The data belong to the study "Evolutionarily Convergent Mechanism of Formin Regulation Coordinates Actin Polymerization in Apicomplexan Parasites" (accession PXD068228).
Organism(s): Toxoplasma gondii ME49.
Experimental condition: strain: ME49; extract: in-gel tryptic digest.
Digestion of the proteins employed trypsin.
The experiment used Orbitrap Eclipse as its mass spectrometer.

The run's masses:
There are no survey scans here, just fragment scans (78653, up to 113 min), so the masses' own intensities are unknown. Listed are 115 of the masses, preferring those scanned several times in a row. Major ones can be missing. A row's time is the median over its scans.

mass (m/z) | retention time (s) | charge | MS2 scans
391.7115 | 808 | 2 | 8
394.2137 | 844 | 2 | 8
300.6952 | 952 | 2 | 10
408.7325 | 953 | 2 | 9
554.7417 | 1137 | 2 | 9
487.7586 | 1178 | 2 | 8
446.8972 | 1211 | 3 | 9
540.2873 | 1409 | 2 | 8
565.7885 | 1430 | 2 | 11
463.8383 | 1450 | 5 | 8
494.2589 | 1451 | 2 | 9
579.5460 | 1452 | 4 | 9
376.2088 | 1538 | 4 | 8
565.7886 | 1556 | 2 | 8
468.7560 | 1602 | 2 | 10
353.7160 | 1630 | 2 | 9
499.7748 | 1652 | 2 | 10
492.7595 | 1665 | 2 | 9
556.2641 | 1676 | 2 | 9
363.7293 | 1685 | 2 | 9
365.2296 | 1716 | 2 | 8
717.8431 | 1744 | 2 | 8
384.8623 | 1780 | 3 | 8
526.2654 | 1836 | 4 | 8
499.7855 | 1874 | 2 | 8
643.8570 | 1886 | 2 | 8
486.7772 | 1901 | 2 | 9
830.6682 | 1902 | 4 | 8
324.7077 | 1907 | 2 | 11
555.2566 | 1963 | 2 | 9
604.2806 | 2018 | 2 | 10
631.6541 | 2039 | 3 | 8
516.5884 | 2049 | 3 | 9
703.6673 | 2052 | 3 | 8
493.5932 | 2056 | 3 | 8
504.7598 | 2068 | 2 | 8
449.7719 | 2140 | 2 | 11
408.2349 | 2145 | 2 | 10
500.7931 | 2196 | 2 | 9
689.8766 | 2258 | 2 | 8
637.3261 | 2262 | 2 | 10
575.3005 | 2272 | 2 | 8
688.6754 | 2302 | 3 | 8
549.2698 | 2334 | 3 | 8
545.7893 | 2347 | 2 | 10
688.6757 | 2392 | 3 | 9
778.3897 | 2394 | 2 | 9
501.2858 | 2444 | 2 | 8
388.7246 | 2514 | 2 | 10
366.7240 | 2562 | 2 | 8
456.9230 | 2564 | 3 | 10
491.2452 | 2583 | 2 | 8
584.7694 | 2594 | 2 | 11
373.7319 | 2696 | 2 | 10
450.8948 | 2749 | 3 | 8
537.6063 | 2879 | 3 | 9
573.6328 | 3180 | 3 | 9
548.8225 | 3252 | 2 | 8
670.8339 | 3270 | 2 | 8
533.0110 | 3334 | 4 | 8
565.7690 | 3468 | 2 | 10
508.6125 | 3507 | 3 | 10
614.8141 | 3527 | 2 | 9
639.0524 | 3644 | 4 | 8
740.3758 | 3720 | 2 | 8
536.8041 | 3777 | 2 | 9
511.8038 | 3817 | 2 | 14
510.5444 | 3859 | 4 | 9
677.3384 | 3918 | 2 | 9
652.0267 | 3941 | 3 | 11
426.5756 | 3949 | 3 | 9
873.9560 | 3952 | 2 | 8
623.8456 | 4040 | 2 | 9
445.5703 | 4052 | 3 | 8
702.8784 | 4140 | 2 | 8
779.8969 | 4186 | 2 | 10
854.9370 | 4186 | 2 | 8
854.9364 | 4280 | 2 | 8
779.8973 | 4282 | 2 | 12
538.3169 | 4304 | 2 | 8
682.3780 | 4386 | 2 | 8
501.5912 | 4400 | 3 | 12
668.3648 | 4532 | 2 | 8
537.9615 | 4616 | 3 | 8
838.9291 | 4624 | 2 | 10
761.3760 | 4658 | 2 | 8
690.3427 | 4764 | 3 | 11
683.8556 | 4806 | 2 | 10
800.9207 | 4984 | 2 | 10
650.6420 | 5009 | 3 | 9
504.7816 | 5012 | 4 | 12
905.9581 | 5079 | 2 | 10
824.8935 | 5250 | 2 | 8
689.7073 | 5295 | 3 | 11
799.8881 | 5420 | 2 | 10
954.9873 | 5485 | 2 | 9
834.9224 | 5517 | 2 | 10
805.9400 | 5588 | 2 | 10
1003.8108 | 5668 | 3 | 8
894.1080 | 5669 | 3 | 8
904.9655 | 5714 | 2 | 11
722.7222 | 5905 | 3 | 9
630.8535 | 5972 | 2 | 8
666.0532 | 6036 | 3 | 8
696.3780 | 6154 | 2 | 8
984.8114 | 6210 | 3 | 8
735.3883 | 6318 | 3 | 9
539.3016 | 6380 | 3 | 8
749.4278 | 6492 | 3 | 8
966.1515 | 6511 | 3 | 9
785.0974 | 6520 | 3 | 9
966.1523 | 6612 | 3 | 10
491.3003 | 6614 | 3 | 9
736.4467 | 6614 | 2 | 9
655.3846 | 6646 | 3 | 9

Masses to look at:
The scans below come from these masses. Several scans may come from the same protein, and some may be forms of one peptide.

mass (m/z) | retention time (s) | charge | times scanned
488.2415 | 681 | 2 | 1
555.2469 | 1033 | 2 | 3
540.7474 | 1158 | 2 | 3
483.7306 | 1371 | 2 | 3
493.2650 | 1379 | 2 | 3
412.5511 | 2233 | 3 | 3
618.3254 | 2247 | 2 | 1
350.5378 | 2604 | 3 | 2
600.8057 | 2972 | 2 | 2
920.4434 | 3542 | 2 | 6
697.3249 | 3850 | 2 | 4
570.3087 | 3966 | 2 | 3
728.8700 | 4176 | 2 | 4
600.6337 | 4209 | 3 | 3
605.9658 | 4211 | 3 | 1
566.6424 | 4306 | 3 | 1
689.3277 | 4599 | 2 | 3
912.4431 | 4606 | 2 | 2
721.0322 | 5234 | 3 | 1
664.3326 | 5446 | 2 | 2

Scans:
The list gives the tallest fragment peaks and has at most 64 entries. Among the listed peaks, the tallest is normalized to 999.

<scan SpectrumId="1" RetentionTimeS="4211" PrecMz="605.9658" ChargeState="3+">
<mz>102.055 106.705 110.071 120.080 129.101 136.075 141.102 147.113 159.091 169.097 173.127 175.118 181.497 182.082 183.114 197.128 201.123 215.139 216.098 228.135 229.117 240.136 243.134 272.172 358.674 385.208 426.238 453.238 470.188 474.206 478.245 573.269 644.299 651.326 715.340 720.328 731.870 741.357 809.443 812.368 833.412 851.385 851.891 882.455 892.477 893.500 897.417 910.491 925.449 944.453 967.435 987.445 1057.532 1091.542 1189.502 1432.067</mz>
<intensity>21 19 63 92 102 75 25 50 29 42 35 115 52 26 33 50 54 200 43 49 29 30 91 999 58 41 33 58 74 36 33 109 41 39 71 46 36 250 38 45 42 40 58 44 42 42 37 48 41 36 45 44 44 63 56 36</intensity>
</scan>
Best match: ELIDLKDTM(+15.99)PAADDPR
ID confidence: very likely, 90%
Source protein: Inner membrane complex protein IMC2A (TGRH88_047510, A0A7J6K072)
Peak assignments: a(1) = 102.055 | PA-CO internal = 141.102 | PA internal = 169.097 | y(1) = 175.118 | ID-CO internal = 201.123 | a(2) = 215.139 | ID internal = 229.117 | PAA internal = 240.136 | b(2) = 243.134 | y(2) = 272.172 | b(4)-H2O = 453.238 | PAADD internal = 470.188 | y(5) = 573.269 | y(6) = 644.299 | b(13)++ = 715.340 | y(7) = 741.357 | b(7)-H2O = 809.443 | b(15)-H2O++ = 812.368 | b(8)-H2O = 910.491 | b(9)-H2O = 1057.532

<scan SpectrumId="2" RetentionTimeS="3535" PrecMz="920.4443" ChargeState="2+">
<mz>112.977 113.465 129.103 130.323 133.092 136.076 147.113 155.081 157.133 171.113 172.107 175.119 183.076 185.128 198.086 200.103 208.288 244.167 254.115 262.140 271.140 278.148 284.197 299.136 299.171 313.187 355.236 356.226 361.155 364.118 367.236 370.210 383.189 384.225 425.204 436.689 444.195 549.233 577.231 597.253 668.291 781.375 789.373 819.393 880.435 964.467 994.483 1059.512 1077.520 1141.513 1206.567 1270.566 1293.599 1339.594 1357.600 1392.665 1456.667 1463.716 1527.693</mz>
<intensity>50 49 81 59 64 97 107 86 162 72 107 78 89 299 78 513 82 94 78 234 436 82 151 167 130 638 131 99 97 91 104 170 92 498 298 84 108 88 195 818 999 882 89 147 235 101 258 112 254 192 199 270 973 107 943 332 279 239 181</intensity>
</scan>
Best match: IAQAVSEM(+15.99)NVLAGDYDK
ID confidence: near certain, 99%
Source protein: Inner membrane complex protein IMC2A (TGRH88_047510, A0A7J6K072)
Peak assignments: y(1)-H2O = 129.103 | imm. Y = 136.076 | y(1) = 147.113 | a(2) = 157.133 | AV internal = 171.113 | AQ-CO internal = 172.107 | b(2) = 185.128 | AQ internal = 200.103 | y(2) = 262.140 | AQA internal = 271.140 | VLA internal = 284.197 | QAV internal = 299.171 | b(3) = 313.187 | M(+15.99)NV internal = 361.155 | SEM(+15.99) internal = 364.118 | AQAV internal = 370.210 | b(4) = 384.225 | y(3) = 425.204 | y(5) = 597.253 | y(6) = 668.291 | y(7) = 781.375 | y(8) = 880.435 | y(9) = 994.483 | b(10) = 1059.512 | y(10)-CH4SO = 1077.520 | y(10) = 1141.513 | y(11)-CH4SO = 1206.567 | y(11) = 1270.566 | y(12)-CH4SO = 1293.599 | y(12)-H2O = 1339.594 | y(12) = 1357.600 | y(13)-CH4SO = 1392.665 | y(13) = 1456.667 | y(14) = 1527.693

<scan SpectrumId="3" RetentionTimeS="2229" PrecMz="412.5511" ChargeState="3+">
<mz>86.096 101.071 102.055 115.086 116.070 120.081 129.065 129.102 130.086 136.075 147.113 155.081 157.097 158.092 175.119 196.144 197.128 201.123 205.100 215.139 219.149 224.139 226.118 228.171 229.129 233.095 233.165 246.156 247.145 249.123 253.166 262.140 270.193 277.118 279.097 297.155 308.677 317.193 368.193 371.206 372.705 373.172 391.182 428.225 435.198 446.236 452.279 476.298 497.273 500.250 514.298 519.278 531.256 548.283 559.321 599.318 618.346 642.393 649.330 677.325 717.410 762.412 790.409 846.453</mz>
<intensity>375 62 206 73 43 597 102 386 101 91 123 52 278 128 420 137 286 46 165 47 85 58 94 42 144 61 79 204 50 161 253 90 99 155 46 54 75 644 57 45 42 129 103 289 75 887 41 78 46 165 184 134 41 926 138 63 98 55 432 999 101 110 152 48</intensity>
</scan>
Best match: LRYDELEAAR
ID confidence: near certain, 99%
Source protein: Inner membrane complex protein IMC2A (TGRH88_047510, A0A7J6K072)
Peak assignments: imm. L/I = 86.096 | imm. E = 102.055 | imm. Y = 136.075 | y(1)-NH3 = 158.092 | y(1) = 175.119 | y(2)-NH3 = 229.129 | y(2) = 246.156 | b(2)-NH3 = 253.166 | b(2) = 270.193 | YD internal = 279.097 | y(3) = 317.193 | y(4)-H2O = 428.225 | RYD internal = 435.198 | y(4) = 446.236 | b(4) = 548.283 | y(5) = 559.321 | a(5) = 649.330 | b(5) = 677.325 | a(6) = 762.412 | b(6) = 790.409

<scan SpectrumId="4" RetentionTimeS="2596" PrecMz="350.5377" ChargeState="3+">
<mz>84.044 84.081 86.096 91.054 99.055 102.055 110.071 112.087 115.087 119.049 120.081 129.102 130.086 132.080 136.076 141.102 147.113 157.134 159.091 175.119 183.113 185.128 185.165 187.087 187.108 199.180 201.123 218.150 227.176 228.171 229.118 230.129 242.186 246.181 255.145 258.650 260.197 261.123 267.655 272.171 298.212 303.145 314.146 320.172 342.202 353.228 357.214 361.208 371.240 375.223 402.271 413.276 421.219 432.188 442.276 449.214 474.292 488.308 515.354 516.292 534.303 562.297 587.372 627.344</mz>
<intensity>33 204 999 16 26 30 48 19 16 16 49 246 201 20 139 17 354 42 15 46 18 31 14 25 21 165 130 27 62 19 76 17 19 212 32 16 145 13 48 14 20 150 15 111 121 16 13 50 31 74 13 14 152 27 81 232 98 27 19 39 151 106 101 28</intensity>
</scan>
Best match: YRELIDLK
ID confidence: near certain, 99%
Source protein: Inner membrane complex protein IMC2A (TGRH88_047510, A0A7J6K072)
Peak assignments: imm. E-H2O = 84.044 | imm. K-NH3 = 84.081 | imm. L/I = 86.096 | imm. E = 102.055 | imm. R-NH3 = 112.087 | y(1)-H2O = 129.102 | y(1)-NH3 = 130.086 | imm. Y = 136.076 | y(1) = 147.113 | LI-CO internal = 199.180 | ID-CO internal = 201.123 | LI internal = 227.176 | ID internal = 229.118 | y(2)-H2O = 242.186 | y(2) = 260.197 | b(2)-NH3 = 303.145 | b(2) = 320.172 | LID internal = 342.202 | y(3)-H2O = 357.214 | y(3) = 375.223 | a(3) = 421.219 | b(3)-NH3 = 432.188 | b(3) = 449.214 | y(4) = 488.308 | a(4) = 534.303 | b(4) = 562.297

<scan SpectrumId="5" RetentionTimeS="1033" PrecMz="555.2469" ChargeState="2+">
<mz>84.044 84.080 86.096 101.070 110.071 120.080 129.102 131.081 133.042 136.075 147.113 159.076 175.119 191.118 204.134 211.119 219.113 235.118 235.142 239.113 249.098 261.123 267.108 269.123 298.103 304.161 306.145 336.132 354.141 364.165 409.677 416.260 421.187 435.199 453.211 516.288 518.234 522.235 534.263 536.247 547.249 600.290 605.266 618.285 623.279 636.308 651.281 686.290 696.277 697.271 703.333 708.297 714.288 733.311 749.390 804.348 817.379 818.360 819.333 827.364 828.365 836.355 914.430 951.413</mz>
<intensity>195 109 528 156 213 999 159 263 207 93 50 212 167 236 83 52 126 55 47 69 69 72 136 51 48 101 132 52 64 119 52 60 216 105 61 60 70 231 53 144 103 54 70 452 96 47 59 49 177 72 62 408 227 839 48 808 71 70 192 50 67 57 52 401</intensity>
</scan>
Best match: SAFADANEER
ID confidence: near certain, 99%
Source protein: Inner membrane complex protein IMC2A (TGRH88_047510, A0A7J6K072)
Peak assignments: imm. E-H2O = 84.044 | imm. F = 120.080 | a(2) = 131.081 | b(2) = 159.076 | y(1) = 175.119 | AF-CO internal = 191.118 | AF internal = 219.113 | y(2) = 304.161 | b(3) = 306.145 | y(4) = 547.249 | y(5) = 618.285 | y(6) = 733.311 | y(7) = 804.348 | y(8) = 951.413
Further peaks fit a co-eluting peptide: EHSVTC(+57.02)IQGETGC(+57.02)GK, 3+, precursor 554.91. Ions: y(1) = 147.113 | y(2) = 204.134 | b(2) = 267.108 | b(3) = 354.141 | y(3) = 364.165 | y(4) = 421.187 | b(4) = 453.211 | y(5) = 522.235 | y(6) = 651.281 | y(7) = 708.297 | b(6) = 714.288 | y(8) = 836.355

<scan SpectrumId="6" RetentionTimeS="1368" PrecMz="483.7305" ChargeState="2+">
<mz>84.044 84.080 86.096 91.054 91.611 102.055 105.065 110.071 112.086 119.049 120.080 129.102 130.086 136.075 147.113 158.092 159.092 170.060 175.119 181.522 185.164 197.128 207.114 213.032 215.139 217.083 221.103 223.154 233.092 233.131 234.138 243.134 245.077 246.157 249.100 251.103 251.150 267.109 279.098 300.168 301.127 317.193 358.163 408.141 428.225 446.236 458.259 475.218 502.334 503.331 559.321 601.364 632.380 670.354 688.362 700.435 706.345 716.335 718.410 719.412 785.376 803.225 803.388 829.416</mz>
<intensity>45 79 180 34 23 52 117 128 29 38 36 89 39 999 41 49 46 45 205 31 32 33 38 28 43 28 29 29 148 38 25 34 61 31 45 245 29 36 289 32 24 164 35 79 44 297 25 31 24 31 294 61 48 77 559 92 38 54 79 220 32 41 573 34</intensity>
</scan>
Against scan 3, the neutral mass is about 269.19 Da lighter. Recurring here: scan 3's y(1), y(2), y(3), y(4) and y(5). Moved by the same mass: scan 3's b(4) to 279.098 (b(2) here), b(5) to 408.141 (b(3) here).
Best match: YDELEAAR
ID confidence: near certain, 99%
Source protein: Inner membrane complex protein IMC2A (TGRH88_047510, A0A7J6K072)
Peak assignments: imm. E-H2O = 84.044 | imm. L/I = 86.096 | imm. E = 102.055 | imm. R-NH3 = 112.086 | imm. Y = 136.075 | y(1)-NH3 = 158.092 | y(1) = 175.119 | EL-CO internal = 215.139 | DE-CO internal = 217.083 | EL internal = 243.134 | DE internal = 245.077 | y(2) = 246.157 | a(2) = 251.103 | b(2) = 279.098 | y(3)-NH3 = 300.168 | y(3) = 317.193 | DEL internal = 358.163 | b(3) = 408.141 | y(4)-H2O = 428.225 | y(4) = 446.236 | parent-NH3++ = 475.218 | y(5) = 559.321 | y(6)-H2O = 670.354 | y(6) = 688.362 | y(7)-H2O = 785.376 | y(7) = 803.388

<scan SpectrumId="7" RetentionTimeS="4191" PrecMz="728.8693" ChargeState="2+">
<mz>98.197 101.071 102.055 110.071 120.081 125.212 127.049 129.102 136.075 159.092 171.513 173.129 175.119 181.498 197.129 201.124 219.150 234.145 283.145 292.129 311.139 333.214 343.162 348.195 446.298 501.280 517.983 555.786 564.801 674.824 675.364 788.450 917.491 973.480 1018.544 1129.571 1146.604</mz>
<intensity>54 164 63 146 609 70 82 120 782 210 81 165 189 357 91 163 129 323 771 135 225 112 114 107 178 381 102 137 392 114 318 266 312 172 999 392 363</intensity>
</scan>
Best match: FYQTEINDLVSK
ID confidence: near certain, 99%
Source protein: Inner membrane complex protein IMC2A (TGRH88_047510, A0A7J6K072)
Peak assignments: imm. Q = 101.071 | imm. E = 102.055 | imm. F = 120.081 | y(1)-H2O = 129.102 | imm. Y = 136.075 | y(2) = 234.145 | a(2) = 283.145 | YQ internal = 292.129 | b(2) = 311.139 | y(3) = 333.214 | IND internal = 343.162 | y(4) = 446.298 | y(10)-H2O++ = 564.801 | y(6) = 675.364 | y(7) = 788.450 | y(8) = 917.491 | y(9) = 1018.544 | y(10)-NH3 = 1129.571 | y(10) = 1146.604

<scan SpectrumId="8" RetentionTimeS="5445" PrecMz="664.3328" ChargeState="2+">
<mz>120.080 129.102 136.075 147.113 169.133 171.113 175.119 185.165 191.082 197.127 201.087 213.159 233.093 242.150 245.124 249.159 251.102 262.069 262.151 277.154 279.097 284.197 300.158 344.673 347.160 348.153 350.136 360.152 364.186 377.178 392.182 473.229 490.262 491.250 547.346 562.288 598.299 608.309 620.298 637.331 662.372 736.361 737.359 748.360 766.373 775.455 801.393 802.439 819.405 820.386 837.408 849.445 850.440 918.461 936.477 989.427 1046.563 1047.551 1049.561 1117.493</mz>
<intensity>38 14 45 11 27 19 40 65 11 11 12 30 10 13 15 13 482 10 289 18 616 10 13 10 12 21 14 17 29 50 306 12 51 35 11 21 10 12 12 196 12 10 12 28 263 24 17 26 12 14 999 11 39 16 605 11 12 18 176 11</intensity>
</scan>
Best match: DYLVAEFIDSR
ID confidence: near certain, 99%
Source protein: Inner membrane complex protein IMC2A (TGRH88_047510, A0A7J6K072)
Peak assignments: imm. F = 120.080 | imm. Y = 136.075 | VA internal = 171.113 | y(1) = 175.119 | LV-CO internal = 185.165 | AE internal = 201.087 | LV internal = 213.159 | y(2)-NH3 = 245.124 | YL-CO internal = 249.159 | a(2) = 251.102 | y(2) = 262.151 | YL internal = 277.154 | b(2) = 279.097 | LVA internal = 284.197 | AEF internal = 348.153 | y(3)-NH3 = 360.152 | a(3) = 364.186 | y(3) = 377.178 | b(3) = 392.182 | y(4) = 490.262 | b(4) = 491.250 | b(5) = 562.288 | y(10)-NH3++ = 598.299 | y(5)-NH3 = 620.298 | y(5) = 637.331 | y(6)-H2O = 748.360 | y(6) = 766.373 | y(7)-H2O = 819.405 | b(7)-H2O = 820.386 | y(7) = 837.408 | y(8)-H2O = 918.461 | y(8) = 936.477 | y(9) = 1049.561

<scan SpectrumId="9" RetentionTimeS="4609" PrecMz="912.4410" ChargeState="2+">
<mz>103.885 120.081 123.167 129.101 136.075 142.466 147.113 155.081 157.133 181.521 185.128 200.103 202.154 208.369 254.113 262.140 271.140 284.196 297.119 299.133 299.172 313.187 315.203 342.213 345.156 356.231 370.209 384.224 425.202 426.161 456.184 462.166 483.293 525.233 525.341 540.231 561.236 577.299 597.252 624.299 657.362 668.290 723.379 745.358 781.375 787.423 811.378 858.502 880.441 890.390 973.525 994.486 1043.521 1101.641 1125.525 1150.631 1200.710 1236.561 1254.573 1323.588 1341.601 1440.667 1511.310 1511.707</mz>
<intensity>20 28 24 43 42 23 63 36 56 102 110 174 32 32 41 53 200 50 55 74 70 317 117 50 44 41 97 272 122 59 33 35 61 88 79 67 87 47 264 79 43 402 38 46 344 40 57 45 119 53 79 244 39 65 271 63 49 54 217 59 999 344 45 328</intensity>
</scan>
Against scan 2, the neutral mass is about 16.01 Da lighter. Shared peaks include scan 2's y(1), y(2), y(3), y(5), y(6), y(7), y(8) and y(9). Moved by the same mass: scan 2's b(10) to 1043.521, y(10) to 1125.525, y(11) to 1254.573, y(12) to 1341.601, y(13) to 1440.667.
Best match: IAQAVSEMNVLAGDYDK
ID confidence: very likely, 90%
Source protein: Inner membrane complex protein IMC2A (TGRH88_047510, A0A7J6K072)
Peak assignments: y(1)-H2O = 129.101 | imm. Y = 136.075 | y(1) = 147.113 | a(2) = 157.133 | b(2) = 185.128 | AQ internal = 200.103 | y(2) = 262.140 | AQA internal = 271.140 | VLA internal = 284.196 | QAV internal = 299.172 | b(3) = 313.187 | a(4) = 356.231 | AQAV internal = 370.209 | b(4) = 384.224 | y(3) = 425.202 | SEMN internal = 462.166 | b(5) = 483.293 | y(4) = 540.231 | y(5) = 597.252 | y(6) = 668.290 | y(7) = 781.375 | y(15)-H2O++ = 811.378 | y(8) = 880.441 | y(9) = 994.486 | b(10) = 1043.521 | y(10) = 1125.525 | y(11)-H2O = 1236.561 | y(11) = 1254.573 | y(12)-H2O = 1323.588 | y(12) = 1341.601 | y(13) = 1440.667 | y(14) = 1511.707

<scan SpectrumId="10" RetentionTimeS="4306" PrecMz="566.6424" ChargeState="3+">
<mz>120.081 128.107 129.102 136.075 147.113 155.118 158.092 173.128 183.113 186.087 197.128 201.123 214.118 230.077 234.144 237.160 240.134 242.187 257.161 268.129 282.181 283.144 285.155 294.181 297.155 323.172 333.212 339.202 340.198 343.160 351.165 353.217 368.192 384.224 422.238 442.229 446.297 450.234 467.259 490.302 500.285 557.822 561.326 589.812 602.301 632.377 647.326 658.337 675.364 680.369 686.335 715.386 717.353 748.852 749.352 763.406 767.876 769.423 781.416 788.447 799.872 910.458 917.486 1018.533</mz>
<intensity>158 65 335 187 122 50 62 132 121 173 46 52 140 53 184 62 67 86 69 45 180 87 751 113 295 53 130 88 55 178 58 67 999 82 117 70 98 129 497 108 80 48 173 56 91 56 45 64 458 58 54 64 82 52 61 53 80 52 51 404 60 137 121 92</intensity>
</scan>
Against scan 7, this peptide measures about 241.18 Da heavier. Shared peaks include scan 7's y(2), y(3), y(4), y(6), y(7), y(8) and y(9).
Best match: IKFYQTEINDLVSK
ID confidence: near certain, 99%
Source protein: Inner membrane complex protein IMC2A (TGRH88_047510, A0A7J6K072)
Peak assignments: imm. F = 120.081 | y(1)-H2O = 129.102 | imm. Y = 136.075 | y(1) = 147.113 | y(2) = 234.144 | b(2) = 242.187 | y(3) = 333.212 | IND internal = 343.160 | NDLV internal = 442.229 | y(4) = 446.297 | y(5) = 561.326 | y(6)-NH3 = 658.337 | y(6) = 675.364 | b(5) = 680.369 | b(6)-H2O = 763.406 | b(6) = 781.416 | y(7) = 788.447 | b(7) = 910.458 | y(8) = 917.486 | y(9) = 1018.533

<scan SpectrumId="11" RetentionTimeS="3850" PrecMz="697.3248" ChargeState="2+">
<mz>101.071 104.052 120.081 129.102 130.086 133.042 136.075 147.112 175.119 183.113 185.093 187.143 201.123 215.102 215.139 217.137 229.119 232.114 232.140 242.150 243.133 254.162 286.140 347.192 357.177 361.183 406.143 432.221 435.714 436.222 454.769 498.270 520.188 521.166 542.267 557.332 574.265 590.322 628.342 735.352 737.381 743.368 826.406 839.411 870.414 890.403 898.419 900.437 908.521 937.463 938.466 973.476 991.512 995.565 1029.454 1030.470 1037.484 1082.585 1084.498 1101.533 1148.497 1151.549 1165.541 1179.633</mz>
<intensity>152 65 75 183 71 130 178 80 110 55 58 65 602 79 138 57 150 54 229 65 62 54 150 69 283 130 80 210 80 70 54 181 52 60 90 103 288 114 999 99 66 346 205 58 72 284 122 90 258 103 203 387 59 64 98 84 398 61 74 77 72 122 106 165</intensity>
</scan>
Best match: DIQFM(+15.99)DPVAEGR
ID confidence: near certain, 99%
Source protein: Inner membrane complex protein IMC2A (TGRH88_047510, A0A7J6K072)
Peak assignments: imm. Q = 101.071 | imm. M = 104.052 | imm. F = 120.081 | y(1) = 175.119 | a(2) = 201.123 | b(2) = 229.119 | y(2) = 232.140 | IQ internal = 242.150 | b(3) = 357.177 | y(3) = 361.183 | y(4) = 432.221 | y(10)-H2O++ = 574.265 | y(6) = 628.342 | y(7) = 743.368 | y(8)-CH4SO = 826.406 | y(8) = 890.403 | y(9)-CH4SO = 973.476 | y(10)-CH4SO = 1101.533 | y(10)-NH3 = 1148.497 | y(10) = 1165.541

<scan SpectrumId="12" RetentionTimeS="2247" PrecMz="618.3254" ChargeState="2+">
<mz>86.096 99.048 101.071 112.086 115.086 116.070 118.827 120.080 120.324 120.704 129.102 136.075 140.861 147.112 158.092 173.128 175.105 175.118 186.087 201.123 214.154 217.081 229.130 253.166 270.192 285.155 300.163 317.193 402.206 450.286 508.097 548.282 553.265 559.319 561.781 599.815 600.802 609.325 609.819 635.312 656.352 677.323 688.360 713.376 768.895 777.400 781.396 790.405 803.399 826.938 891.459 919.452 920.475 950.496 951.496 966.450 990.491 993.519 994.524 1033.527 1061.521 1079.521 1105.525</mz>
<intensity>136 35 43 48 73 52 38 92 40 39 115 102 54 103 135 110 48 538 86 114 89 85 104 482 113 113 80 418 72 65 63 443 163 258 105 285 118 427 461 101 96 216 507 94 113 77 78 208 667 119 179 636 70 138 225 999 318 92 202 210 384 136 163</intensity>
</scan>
Same neutral mass as scan 3, in a different charge state and at about the same time. Shared peaks include scan 3's b(2), b(4), b(5), b(6), y(1), y(3) and y(5).
Best match: LRYDELEAAR
ID confidence: near certain, 99%
Source protein: Inner membrane complex protein IMC2A (TGRH88_047510, A0A7J6K072)
Peak assignments: imm. L/I = 86.096 | imm. R-NH3 = 112.086 | imm. Y = 136.075 | y(1)-NH3 = 158.092 | y(1) = 175.118 | y(2)-NH3 = 229.130 | b(2)-NH3 = 253.166 | b(2) = 270.192 | y(3)-NH3 = 300.163 | y(3) = 317.193 | b(4) = 548.282 | y(9)-NH3++ = 553.265 | y(5) = 559.319 | y(9)++ = 561.781 | parent-H2O++ = 609.325 | b(5) = 677.323 | y(6) = 688.360 | b(6) = 790.405 | y(7) = 803.399 | a(7) = 891.459 | b(7) = 919.452 | y(8) = 966.450 | b(8) = 990.491 | a(9) = 1033.527 | b(9) = 1061.521 | y(9)-NH3 = 1105.525

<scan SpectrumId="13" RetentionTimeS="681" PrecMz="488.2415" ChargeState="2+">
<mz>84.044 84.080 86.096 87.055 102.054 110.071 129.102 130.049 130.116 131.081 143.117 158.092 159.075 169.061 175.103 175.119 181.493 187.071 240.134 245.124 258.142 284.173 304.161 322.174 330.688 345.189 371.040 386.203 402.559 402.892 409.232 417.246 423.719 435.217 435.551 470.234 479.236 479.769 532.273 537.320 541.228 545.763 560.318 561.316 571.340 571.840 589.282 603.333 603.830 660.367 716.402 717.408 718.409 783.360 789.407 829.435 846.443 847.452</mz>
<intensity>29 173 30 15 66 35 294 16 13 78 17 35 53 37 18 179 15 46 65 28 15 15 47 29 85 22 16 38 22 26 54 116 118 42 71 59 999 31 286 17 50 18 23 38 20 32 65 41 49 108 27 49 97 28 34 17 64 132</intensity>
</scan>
Best match: EGEKDLER
ID confidence: near certain, 99%
Source protein: Inner membrane complex protein IMC2A (TGRH88_047510, A0A7J6K072)
Peak assignments: imm. E-H2O = 84.044 | imm. K-NH3 = 84.080 | imm. L/I = 86.096 | a(1) = 102.054 | y(1)-NH3 = 158.092 | a(2) = 159.075 | b(2)-H2O = 169.061 | y(1) = 175.119 | b(2) = 187.071 | EK-H2O internal = 240.134 | EK internal = 258.142 | y(2) = 304.161 | y(5)-NH3++ = 322.174 | y(5)++ = 330.688 | y(6)-H2O++ = 386.203 | y(3) = 417.246 | y(7)++ = 423.719 | parent-H2O++ = 479.236 | y(4) = 532.273 | b(5)-H2O = 541.228 | y(5) = 660.367 | y(6) = 789.407

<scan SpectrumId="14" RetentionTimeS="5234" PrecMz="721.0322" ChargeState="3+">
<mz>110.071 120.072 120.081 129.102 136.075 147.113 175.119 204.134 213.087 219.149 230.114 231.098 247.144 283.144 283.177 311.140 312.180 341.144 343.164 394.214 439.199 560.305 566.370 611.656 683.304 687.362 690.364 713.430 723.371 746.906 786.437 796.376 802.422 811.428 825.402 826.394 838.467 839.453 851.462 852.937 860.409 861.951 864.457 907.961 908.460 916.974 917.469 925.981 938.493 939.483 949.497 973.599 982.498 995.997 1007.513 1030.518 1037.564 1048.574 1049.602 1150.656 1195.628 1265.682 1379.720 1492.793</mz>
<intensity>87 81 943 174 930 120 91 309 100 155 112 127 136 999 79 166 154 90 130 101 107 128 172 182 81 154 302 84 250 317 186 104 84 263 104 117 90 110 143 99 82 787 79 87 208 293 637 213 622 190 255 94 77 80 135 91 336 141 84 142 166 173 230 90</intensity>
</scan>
Relative to scan 7, this peptide measures about 704.35 Da heavier. The peaks in common include that scan's b(2). Moved by the same mass: scan 7's y(2) to 938.493 (y(8) here), y(3) to 1037.564 (y(9) here), y(4) to 1150.656 (y(10) here), y(6) to 1379.720 (y(12) here), y(7) to 1492.793 (y(13) here).
Best match: FYQTEINDLVSKYDQIGK
ID confidence: near certain, 99%
Source protein: Inner membrane complex protein IMC2A (TGRH88_047510, A0A7J6K072)
Peak assignments: imm. F = 120.081 | y(1)-H2O = 129.102 | imm. Y = 136.075 | y(1) = 147.113 | y(2) = 204.134 | TE-H2O internal = 213.087 | QT internal = 230.114 | TE internal = 231.098 | a(2) = 283.144 | b(2) = 311.140 | IND internal = 343.164 | b(3) = 439.199 | y(5) = 560.305 | y(12)++ = 690.364 | y(6) = 723.371 | y(13)++ = 746.906 | y(14)-H2O++ = 802.422 | y(14)++ = 811.428 | y(7) = 851.462 | y(15)++ = 861.951 | y(16)-H2O++ = 916.974 | y(16)-NH3++ = 917.469 | y(16)++ = 925.981 | y(8) = 938.493 | y(17)++ = 1007.513 | y(9) = 1037.564 | y(10) = 1150.656 | y(11) = 1265.682 | y(12) = 1379.720 | y(13) = 1492.793

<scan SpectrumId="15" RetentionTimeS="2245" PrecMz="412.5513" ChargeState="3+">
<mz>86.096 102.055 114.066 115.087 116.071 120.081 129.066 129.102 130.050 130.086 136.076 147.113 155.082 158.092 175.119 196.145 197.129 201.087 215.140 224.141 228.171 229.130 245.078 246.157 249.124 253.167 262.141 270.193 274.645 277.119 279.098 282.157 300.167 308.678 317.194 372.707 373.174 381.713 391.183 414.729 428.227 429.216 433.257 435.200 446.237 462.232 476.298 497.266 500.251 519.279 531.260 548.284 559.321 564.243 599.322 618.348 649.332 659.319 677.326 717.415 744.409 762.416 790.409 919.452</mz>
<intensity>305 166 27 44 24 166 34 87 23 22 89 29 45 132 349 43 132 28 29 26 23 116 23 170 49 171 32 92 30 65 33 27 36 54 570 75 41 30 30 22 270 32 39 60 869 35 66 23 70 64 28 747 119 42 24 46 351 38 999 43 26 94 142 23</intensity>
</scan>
The same precursor as scan 3 and at about the same time. The peaks in common include scan 3's b(4), b(5), b(6), y(1), y(2), y(3), y(4) and y(5).
Best match: LRYDELEAAR
ID confidence: near certain, 99%
Source protein: Inner membrane complex protein IMC2A (TGRH88_047510, A0A7J6K072)
Peak assignments: imm. L/I = 86.096 | imm. E = 102.055 | imm. Y = 136.076 | y(1)-NH3 = 158.092 | y(1) = 175.119 | EA internal = 201.087 | y(2)-NH3 = 229.130 | DE internal = 245.078 | y(2) = 246.157 | b(2)-NH3 = 253.167 | b(2) = 270.193 | b(4)++ = 274.645 | YD internal = 279.098 | y(3)-NH3 = 300.167 | y(3) = 317.194 | y(4)-H2O = 428.227 | b(3) = 433.257 | RYD internal = 435.200 | y(4) = 446.237 | b(4) = 548.284 | y(5) = 559.321 | RYDE internal = 564.243 | a(5) = 649.332 | b(5)-H2O = 659.319 | b(5) = 677.326 | a(6) = 762.416 | b(6) = 790.409 | b(7) = 919.452

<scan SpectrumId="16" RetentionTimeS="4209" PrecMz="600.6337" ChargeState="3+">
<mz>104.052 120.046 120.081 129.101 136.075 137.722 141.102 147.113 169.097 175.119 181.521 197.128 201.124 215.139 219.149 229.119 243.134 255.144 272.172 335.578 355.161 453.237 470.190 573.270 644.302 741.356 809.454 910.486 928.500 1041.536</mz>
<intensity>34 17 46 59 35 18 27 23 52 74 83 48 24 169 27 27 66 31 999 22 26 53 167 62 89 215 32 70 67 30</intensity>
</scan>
Against scan 1, the neutral mass is about 16.00 Da lighter. Recurring here: that scan's b(2), y(1), y(2), y(5), y(6) and y(7).
Best match: ELIDLKDTMPAADDPR
ID confidence: very likely, 90%
Source protein: Inner membrane complex protein IMC2A (TGRH88_047510, A0A7J6K072)
Peak assignments: imm. M = 104.052 | PA-CO internal = 141.102 | PA internal = 169.097 | y(1) = 175.119 | ID-CO internal = 201.124 | a(2) = 215.139 | ID internal = 229.119 | b(2) = 243.134 | y(2)-NH3 = 255.144 | y(2) = 272.172 | PAAD internal = 355.161 | b(4)-H2O = 453.237 | PAADD internal = 470.190 | y(5) = 573.270 | y(6) = 644.302 | y(7) = 741.356 | b(7)-H2O = 809.454 | b(8)-H2O = 910.486 | b(8) = 928.500 | b(9)-H2O = 1041.536

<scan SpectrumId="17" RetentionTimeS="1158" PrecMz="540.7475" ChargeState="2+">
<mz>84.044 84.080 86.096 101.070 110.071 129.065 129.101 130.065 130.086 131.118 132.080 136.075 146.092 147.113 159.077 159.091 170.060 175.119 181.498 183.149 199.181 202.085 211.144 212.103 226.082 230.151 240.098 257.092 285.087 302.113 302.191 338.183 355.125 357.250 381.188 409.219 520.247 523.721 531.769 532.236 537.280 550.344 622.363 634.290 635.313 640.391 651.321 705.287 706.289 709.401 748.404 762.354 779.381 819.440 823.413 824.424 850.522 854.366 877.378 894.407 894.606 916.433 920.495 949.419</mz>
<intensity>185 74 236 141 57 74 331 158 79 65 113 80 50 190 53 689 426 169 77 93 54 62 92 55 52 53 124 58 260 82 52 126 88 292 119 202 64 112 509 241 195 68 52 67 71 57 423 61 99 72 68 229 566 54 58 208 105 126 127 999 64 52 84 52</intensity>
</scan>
Best match: WDQNQAYR
ID confidence: near certain, 99%
Source protein: Inner membrane complex protein IMC2A (TGRH88_047510, A0A7J6K072)
Peak assignments: imm. Q-NH3 = 84.044 | imm. Q = 101.070 | imm. Y = 136.075 | imm. W = 159.091 | y(1) = 175.119 | b(2) = 302.113 | y(2) = 338.183 | y(3) = 409.219 | y(4)-NH3 = 520.247 | parent-NH3++ = 532.236 | y(4) = 537.280 | y(5)-NH3 = 634.290 | y(5) = 651.321 | y(6)-NH3 = 762.354 | y(6) = 779.381 | y(7)-NH3 = 877.378 | y(7) = 894.407

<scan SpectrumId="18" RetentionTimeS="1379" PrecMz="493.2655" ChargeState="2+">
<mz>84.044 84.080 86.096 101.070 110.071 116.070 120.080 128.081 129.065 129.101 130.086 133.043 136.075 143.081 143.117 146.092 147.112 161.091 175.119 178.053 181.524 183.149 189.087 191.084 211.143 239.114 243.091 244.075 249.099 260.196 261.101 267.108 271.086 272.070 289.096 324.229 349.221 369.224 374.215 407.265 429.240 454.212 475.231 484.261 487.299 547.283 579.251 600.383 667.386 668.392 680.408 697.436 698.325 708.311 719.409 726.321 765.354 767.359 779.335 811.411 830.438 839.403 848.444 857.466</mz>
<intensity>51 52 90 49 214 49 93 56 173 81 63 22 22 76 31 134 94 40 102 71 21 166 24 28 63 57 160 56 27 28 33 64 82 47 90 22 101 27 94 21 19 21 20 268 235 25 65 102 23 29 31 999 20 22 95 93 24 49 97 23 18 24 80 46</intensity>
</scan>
Best match: QC(+57.02)PILAQR
ID confidence: near certain, 99%
Source protein: Inner membrane complex protein IMC2A (TGRH88_047510, A0A7J6K072)
Peak assignments: imm. Q-NH3 = 84.044 | imm. L/I = 86.096 | a(1) = 101.070 | imm. C(cam) = 133.043 | y(1) = 175.119 | PI-CO internal = 183.149 | PI internal = 211.143 | a(2) = 261.101 | b(2)-H2O = 271.086 | b(2)-NH3 = 272.070 | b(2) = 289.096 | PIL internal = 324.229 | y(6)++ = 349.221 | y(3) = 374.215 | y(7)++ = 429.240 | parent-H2O++ = 484.261 | y(4) = 487.299 | y(5) = 600.383 | y(6)-NH3 = 680.408 | y(6) = 697.436 | b(7) = 811.411 | y(7) = 857.466

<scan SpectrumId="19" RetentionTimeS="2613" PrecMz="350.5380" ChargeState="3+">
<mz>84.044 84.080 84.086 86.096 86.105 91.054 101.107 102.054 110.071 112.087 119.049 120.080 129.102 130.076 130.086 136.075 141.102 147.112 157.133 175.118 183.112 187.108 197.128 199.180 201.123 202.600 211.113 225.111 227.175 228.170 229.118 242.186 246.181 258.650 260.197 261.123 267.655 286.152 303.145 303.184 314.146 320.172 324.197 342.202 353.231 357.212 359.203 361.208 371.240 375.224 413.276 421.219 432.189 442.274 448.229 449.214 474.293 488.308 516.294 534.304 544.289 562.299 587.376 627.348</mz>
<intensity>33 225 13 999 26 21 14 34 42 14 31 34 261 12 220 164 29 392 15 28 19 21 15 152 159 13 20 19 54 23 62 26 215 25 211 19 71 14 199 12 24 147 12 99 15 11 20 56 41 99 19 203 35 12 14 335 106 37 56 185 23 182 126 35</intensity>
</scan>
The same precursor as scan 4 and at about the same time. Recurring here: scan 4's b(2), b(3), b(4), y(1), y(2), y(3) and y(4).
Best match: YRELIDLK
ID confidence: near certain, 99%
Source protein: Inner membrane complex protein IMC2A (TGRH88_047510, A0A7J6K072)
Peak assignments: imm. E-H2O = 84.044 | imm. K-NH3 = 84.080 | imm. L/I = 86.096 | imm. K = 101.107 | imm. E = 102.054 | imm. R-NH3 = 112.087 | y(1)-H2O = 129.102 | y(1)-NH3 = 130.086 | imm. Y = 136.075 | y(1) = 147.112 | LI-CO internal = 199.180 | ID-CO internal = 201.123 | b(3)++ = 225.111 | LI internal = 227.175 | ID internal = 229.118 | y(2)-H2O = 242.186 | y(2) = 260.197 | RE internal = 286.152 | b(2)-NH3 = 303.145 | b(2) = 320.172 | LID internal = 342.202 | y(3)-H2O = 357.212 | y(3) = 375.224 | a(3) = 421.219 | b(3)-NH3 = 432.189 | b(3) = 449.214 | y(4) = 488.308 | a(4) = 534.304 | b(4)-H2O = 544.289 | b(4) = 562.299

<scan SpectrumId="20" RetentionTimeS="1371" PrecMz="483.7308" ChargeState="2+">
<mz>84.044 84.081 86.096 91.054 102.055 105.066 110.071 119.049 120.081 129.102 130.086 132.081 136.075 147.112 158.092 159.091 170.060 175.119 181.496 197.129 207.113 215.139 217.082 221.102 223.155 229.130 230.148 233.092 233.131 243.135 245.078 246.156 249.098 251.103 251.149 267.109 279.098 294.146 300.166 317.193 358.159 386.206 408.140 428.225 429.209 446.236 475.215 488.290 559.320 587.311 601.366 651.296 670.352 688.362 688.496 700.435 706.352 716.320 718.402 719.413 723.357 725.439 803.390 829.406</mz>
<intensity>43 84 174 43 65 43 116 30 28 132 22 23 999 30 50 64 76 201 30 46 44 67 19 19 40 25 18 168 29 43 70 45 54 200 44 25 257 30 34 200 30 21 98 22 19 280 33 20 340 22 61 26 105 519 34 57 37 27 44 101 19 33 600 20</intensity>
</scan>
Same precursor as scan 6 and at about the same time. Recurring here: scan 6's b(3), y(1), y(2), y(3), y(4), y(5), y(6) and y(7).
Best match: YDELEAAR
ID confidence: near certain, 99%
Source protein: Inner membrane complex protein IMC2A (TGRH88_047510, A0A7J6K072)
Peak assignments: imm. E-H2O = 84.044 | imm. L/I = 86.096 | imm. E = 102.055 | imm. Y = 136.075 | y(1)-NH3 = 158.092 | y(1) = 175.119 | EL-CO internal = 215.139 | DE-CO internal = 217.082 | y(2)-NH3 = 229.130 | EL internal = 243.135 | DE internal = 245.078 | y(2) = 246.156 | a(2) = 251.103 | b(2) = 279.098 | y(3)-NH3 = 300.166 | y(3) = 317.193 | DEL internal = 358.159 | b(3) = 408.140 | y(4)-H2O = 428.225 | y(4)-NH3 = 429.209 | y(4) = 446.236 | parent-NH3++ = 475.215 | y(5) = 559.320 | y(6)-H2O = 670.352 | y(6) = 688.362 | y(7) = 803.390

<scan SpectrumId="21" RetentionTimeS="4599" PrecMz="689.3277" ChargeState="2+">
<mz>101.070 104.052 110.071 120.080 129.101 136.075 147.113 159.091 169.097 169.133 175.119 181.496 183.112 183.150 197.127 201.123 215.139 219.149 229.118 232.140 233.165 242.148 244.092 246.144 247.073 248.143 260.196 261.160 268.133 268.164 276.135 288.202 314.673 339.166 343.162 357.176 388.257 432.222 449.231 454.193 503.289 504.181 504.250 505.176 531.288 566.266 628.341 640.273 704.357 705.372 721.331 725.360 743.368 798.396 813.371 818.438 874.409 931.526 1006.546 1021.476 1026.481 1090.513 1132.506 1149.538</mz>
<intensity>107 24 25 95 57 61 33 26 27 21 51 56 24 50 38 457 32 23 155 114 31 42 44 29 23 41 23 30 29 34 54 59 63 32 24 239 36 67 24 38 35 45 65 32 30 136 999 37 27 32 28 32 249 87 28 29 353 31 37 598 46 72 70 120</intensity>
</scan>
Compared with scan 11, the neutral mass is about 15.99 Da lighter. Recurring here: scan 11's b(2), b(3), y(1), y(2), y(4), y(6) and y(7). Moved by the same mass: scan 11's y(8) to 874.409, y(10) to 1149.538.
Best match: DIQFMDPVAEGR
ID confidence: near certain, 99%
Source protein: Inner membrane complex protein IMC2A (TGRH88_047510, A0A7J6K072)
Peak assignments: imm. Q = 101.070 | imm. M = 104.052 | imm. F = 120.080 | PV-CO internal = 169.133 | y(1) = 175.119 | PV internal = 197.127 | a(2) = 201.123 | b(2) = 229.118 | y(2) = 232.140 | IQ internal = 242.148 | MD internal = 247.073 | PVA internal = 268.164 | QF internal = 276.135 | y(6)++ = 314.673 | b(3)-H2O = 339.166 | b(3) = 357.176 | y(4) = 432.222 | b(4) = 504.250 | y(5) = 531.288 | y(10)-H2O++ = 566.266 | y(6) = 628.341 | y(7)-H2O = 725.360 | y(7) = 743.368 | y(8) = 874.409 | y(9) = 1021.476 | y(10)-NH3 = 1132.506 | y(10) = 1149.538

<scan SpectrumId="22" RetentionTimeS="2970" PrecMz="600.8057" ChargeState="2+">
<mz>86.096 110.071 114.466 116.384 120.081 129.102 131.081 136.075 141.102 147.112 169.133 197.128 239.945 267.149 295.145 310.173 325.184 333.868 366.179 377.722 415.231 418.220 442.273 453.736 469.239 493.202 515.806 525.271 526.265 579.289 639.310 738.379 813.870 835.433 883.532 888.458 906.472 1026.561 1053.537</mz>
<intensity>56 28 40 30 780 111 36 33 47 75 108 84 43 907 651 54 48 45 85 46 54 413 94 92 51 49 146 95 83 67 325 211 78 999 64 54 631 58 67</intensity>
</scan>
Best match: FFAPVNSQYK
ID confidence: near certain, 99%
Source protein: Inner membrane complex protein IMC2A (TGRH88_047510, A0A7J6K072)
Peak assignments: imm. F = 120.081 | y(1)-H2O = 129.102 | imm. Y = 136.075 | y(1) = 147.112 | PV-CO internal = 169.133 | PV internal = 197.128 | a(2) = 267.149 | b(2) = 295.145 | y(2) = 310.173 | b(3) = 366.179 | y(7)++ = 418.220 | y(8)++ = 453.736 | NSQY internal = 493.202 | y(4) = 525.271 | PVNSQ internal = 526.265 | y(5) = 639.310 | y(6) = 738.379 | y(7) = 835.433 | y(8)-H2O = 888.458 | y(8) = 906.472 | y(9) = 1053.537

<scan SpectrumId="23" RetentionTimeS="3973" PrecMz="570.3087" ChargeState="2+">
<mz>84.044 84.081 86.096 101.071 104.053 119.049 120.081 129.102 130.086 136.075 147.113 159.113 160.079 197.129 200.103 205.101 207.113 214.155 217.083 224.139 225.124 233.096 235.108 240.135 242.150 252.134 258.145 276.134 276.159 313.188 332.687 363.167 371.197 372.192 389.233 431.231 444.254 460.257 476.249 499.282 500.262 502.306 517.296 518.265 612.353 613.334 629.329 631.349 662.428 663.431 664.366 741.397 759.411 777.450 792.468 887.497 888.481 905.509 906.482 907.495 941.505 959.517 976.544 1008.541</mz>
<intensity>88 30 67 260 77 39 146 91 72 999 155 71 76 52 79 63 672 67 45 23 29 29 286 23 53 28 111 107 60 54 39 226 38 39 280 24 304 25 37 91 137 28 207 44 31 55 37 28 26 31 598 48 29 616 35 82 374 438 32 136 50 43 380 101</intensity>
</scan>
Best match: YAQLFQLEK
ID confidence: near certain, 99%
Source protein: Inner membrane complex protein IMC2A (TGRH88_047510, A0A7J6K072)
Peak assignments: imm. E-H2O = 84.044 | imm. K-NH3 = 84.081 | imm. L/I = 86.096 | imm. Q = 101.071 | imm. F = 120.081 | y(1)-H2O = 129.102 | y(1)-NH3 = 130.086 | imm. Y = 136.075 | y(1) = 147.113 | AQ internal = 200.103 | a(2) = 207.113 | QL-CO internal = 214.155 | b(2) = 235.108 | QL internal = 242.150 | y(2)-H2O = 258.145 | FQ internal = 276.134 | y(2) = 276.159 | AQL internal = 313.188 | y(5)++ = 332.687 | b(3) = 363.167 | y(7)-H2O++ = 444.254 | AQLF internal = 460.257 | b(4) = 476.249 | y(4)-H2O = 499.282 | LFQL internal = 502.306 | y(4) = 517.296 | y(5) = 664.366 | y(6) = 777.450 | y(7)-H2O = 887.497 | y(7)-NH3 = 888.481 | y(7) = 905.509 | y(8)-NH3 = 959.517 | y(8) = 976.544

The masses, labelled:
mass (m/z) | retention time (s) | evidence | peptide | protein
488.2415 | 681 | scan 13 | EGEKDLER | Inner membrane complex protein IMC2A (A0A7J6K072)
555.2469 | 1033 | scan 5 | SAFADANEER | Inner membrane complex protein IMC2A (A0A7J6K072)
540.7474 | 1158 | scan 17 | WDQNQAYR | Inner membrane complex protein IMC2A (A0A7J6K072)
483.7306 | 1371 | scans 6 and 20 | YDELEAAR | Inner membrane complex protein IMC2A (A0A7J6K072)
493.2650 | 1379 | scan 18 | QC(+57.02)PILAQR | Inner membrane complex protein IMC2A (A0A7J6K072)
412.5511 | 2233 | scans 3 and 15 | LRYDELEAAR | Inner membrane complex protein IMC2A (A0A7J6K072)
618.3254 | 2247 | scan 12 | LRYDELEAAR | Inner membrane complex protein IMC2A (A0A7J6K072)
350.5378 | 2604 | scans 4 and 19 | YRELIDLK | Inner membrane complex protein IMC2A (A0A7J6K072)
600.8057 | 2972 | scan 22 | FFAPVNSQYK | Inner membrane complex protein IMC2A (A0A7J6K072)
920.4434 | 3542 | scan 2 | IAQAVSEM(+15.99)NVLAGDYDK | Inner membrane complex protein IMC2A (A0A7J6K072)
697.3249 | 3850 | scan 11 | DIQFM(+15.99)DPVAEGR | Inner membrane complex protein IMC2A (A0A7J6K072)
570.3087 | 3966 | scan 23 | YAQLFQLEK | Inner membrane complex protein IMC2A (A0A7J6K072)
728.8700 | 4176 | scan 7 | FYQTEINDLVSK | Inner membrane complex protein IMC2A (A0A7J6K072)
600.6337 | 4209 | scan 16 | ELIDLKDTMPAADDPR | Inner membrane complex protein IMC2A (A0A7J6K072)
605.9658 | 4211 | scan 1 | ELIDLKDTM(+15.99)PAADDPR | Inner membrane complex protein IMC2A (A0A7J6K072)
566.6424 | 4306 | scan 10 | IKFYQTEINDLVSK | Inner membrane complex protein IMC2A (A0A7J6K072)
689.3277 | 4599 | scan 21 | DIQFMDPVAEGR | Inner membrane complex protein IMC2A (A0A7J6K072)
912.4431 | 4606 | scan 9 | IAQAVSEMNVLAGDYDK | Inner membrane complex protein IMC2A (A0A7J6K072)
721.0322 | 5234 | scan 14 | FYQTEINDLVSKYDQIGK | Inner membrane complex protein IMC2A (A0A7J6K072)
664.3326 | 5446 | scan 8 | DYLVAEFIDSR | Inner membrane complex protein IMC2A (A0A7J6K072)

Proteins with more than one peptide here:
- Scans 1, 2, 3, 4, 5, 6, 7, 8, 9, 10, 11, 12, 13, 14, 15, 16, 17, 18, 19, 20, 21, 22 and 23: 16 peptides of Inner membrane complex protein IMC2A (TGRH88_047510, A0A7J6K072). These scans cover residues 710-727, 748-758, 777-808, 818-845, 872-888, 893-919 and 946-953 of its 1596 residues.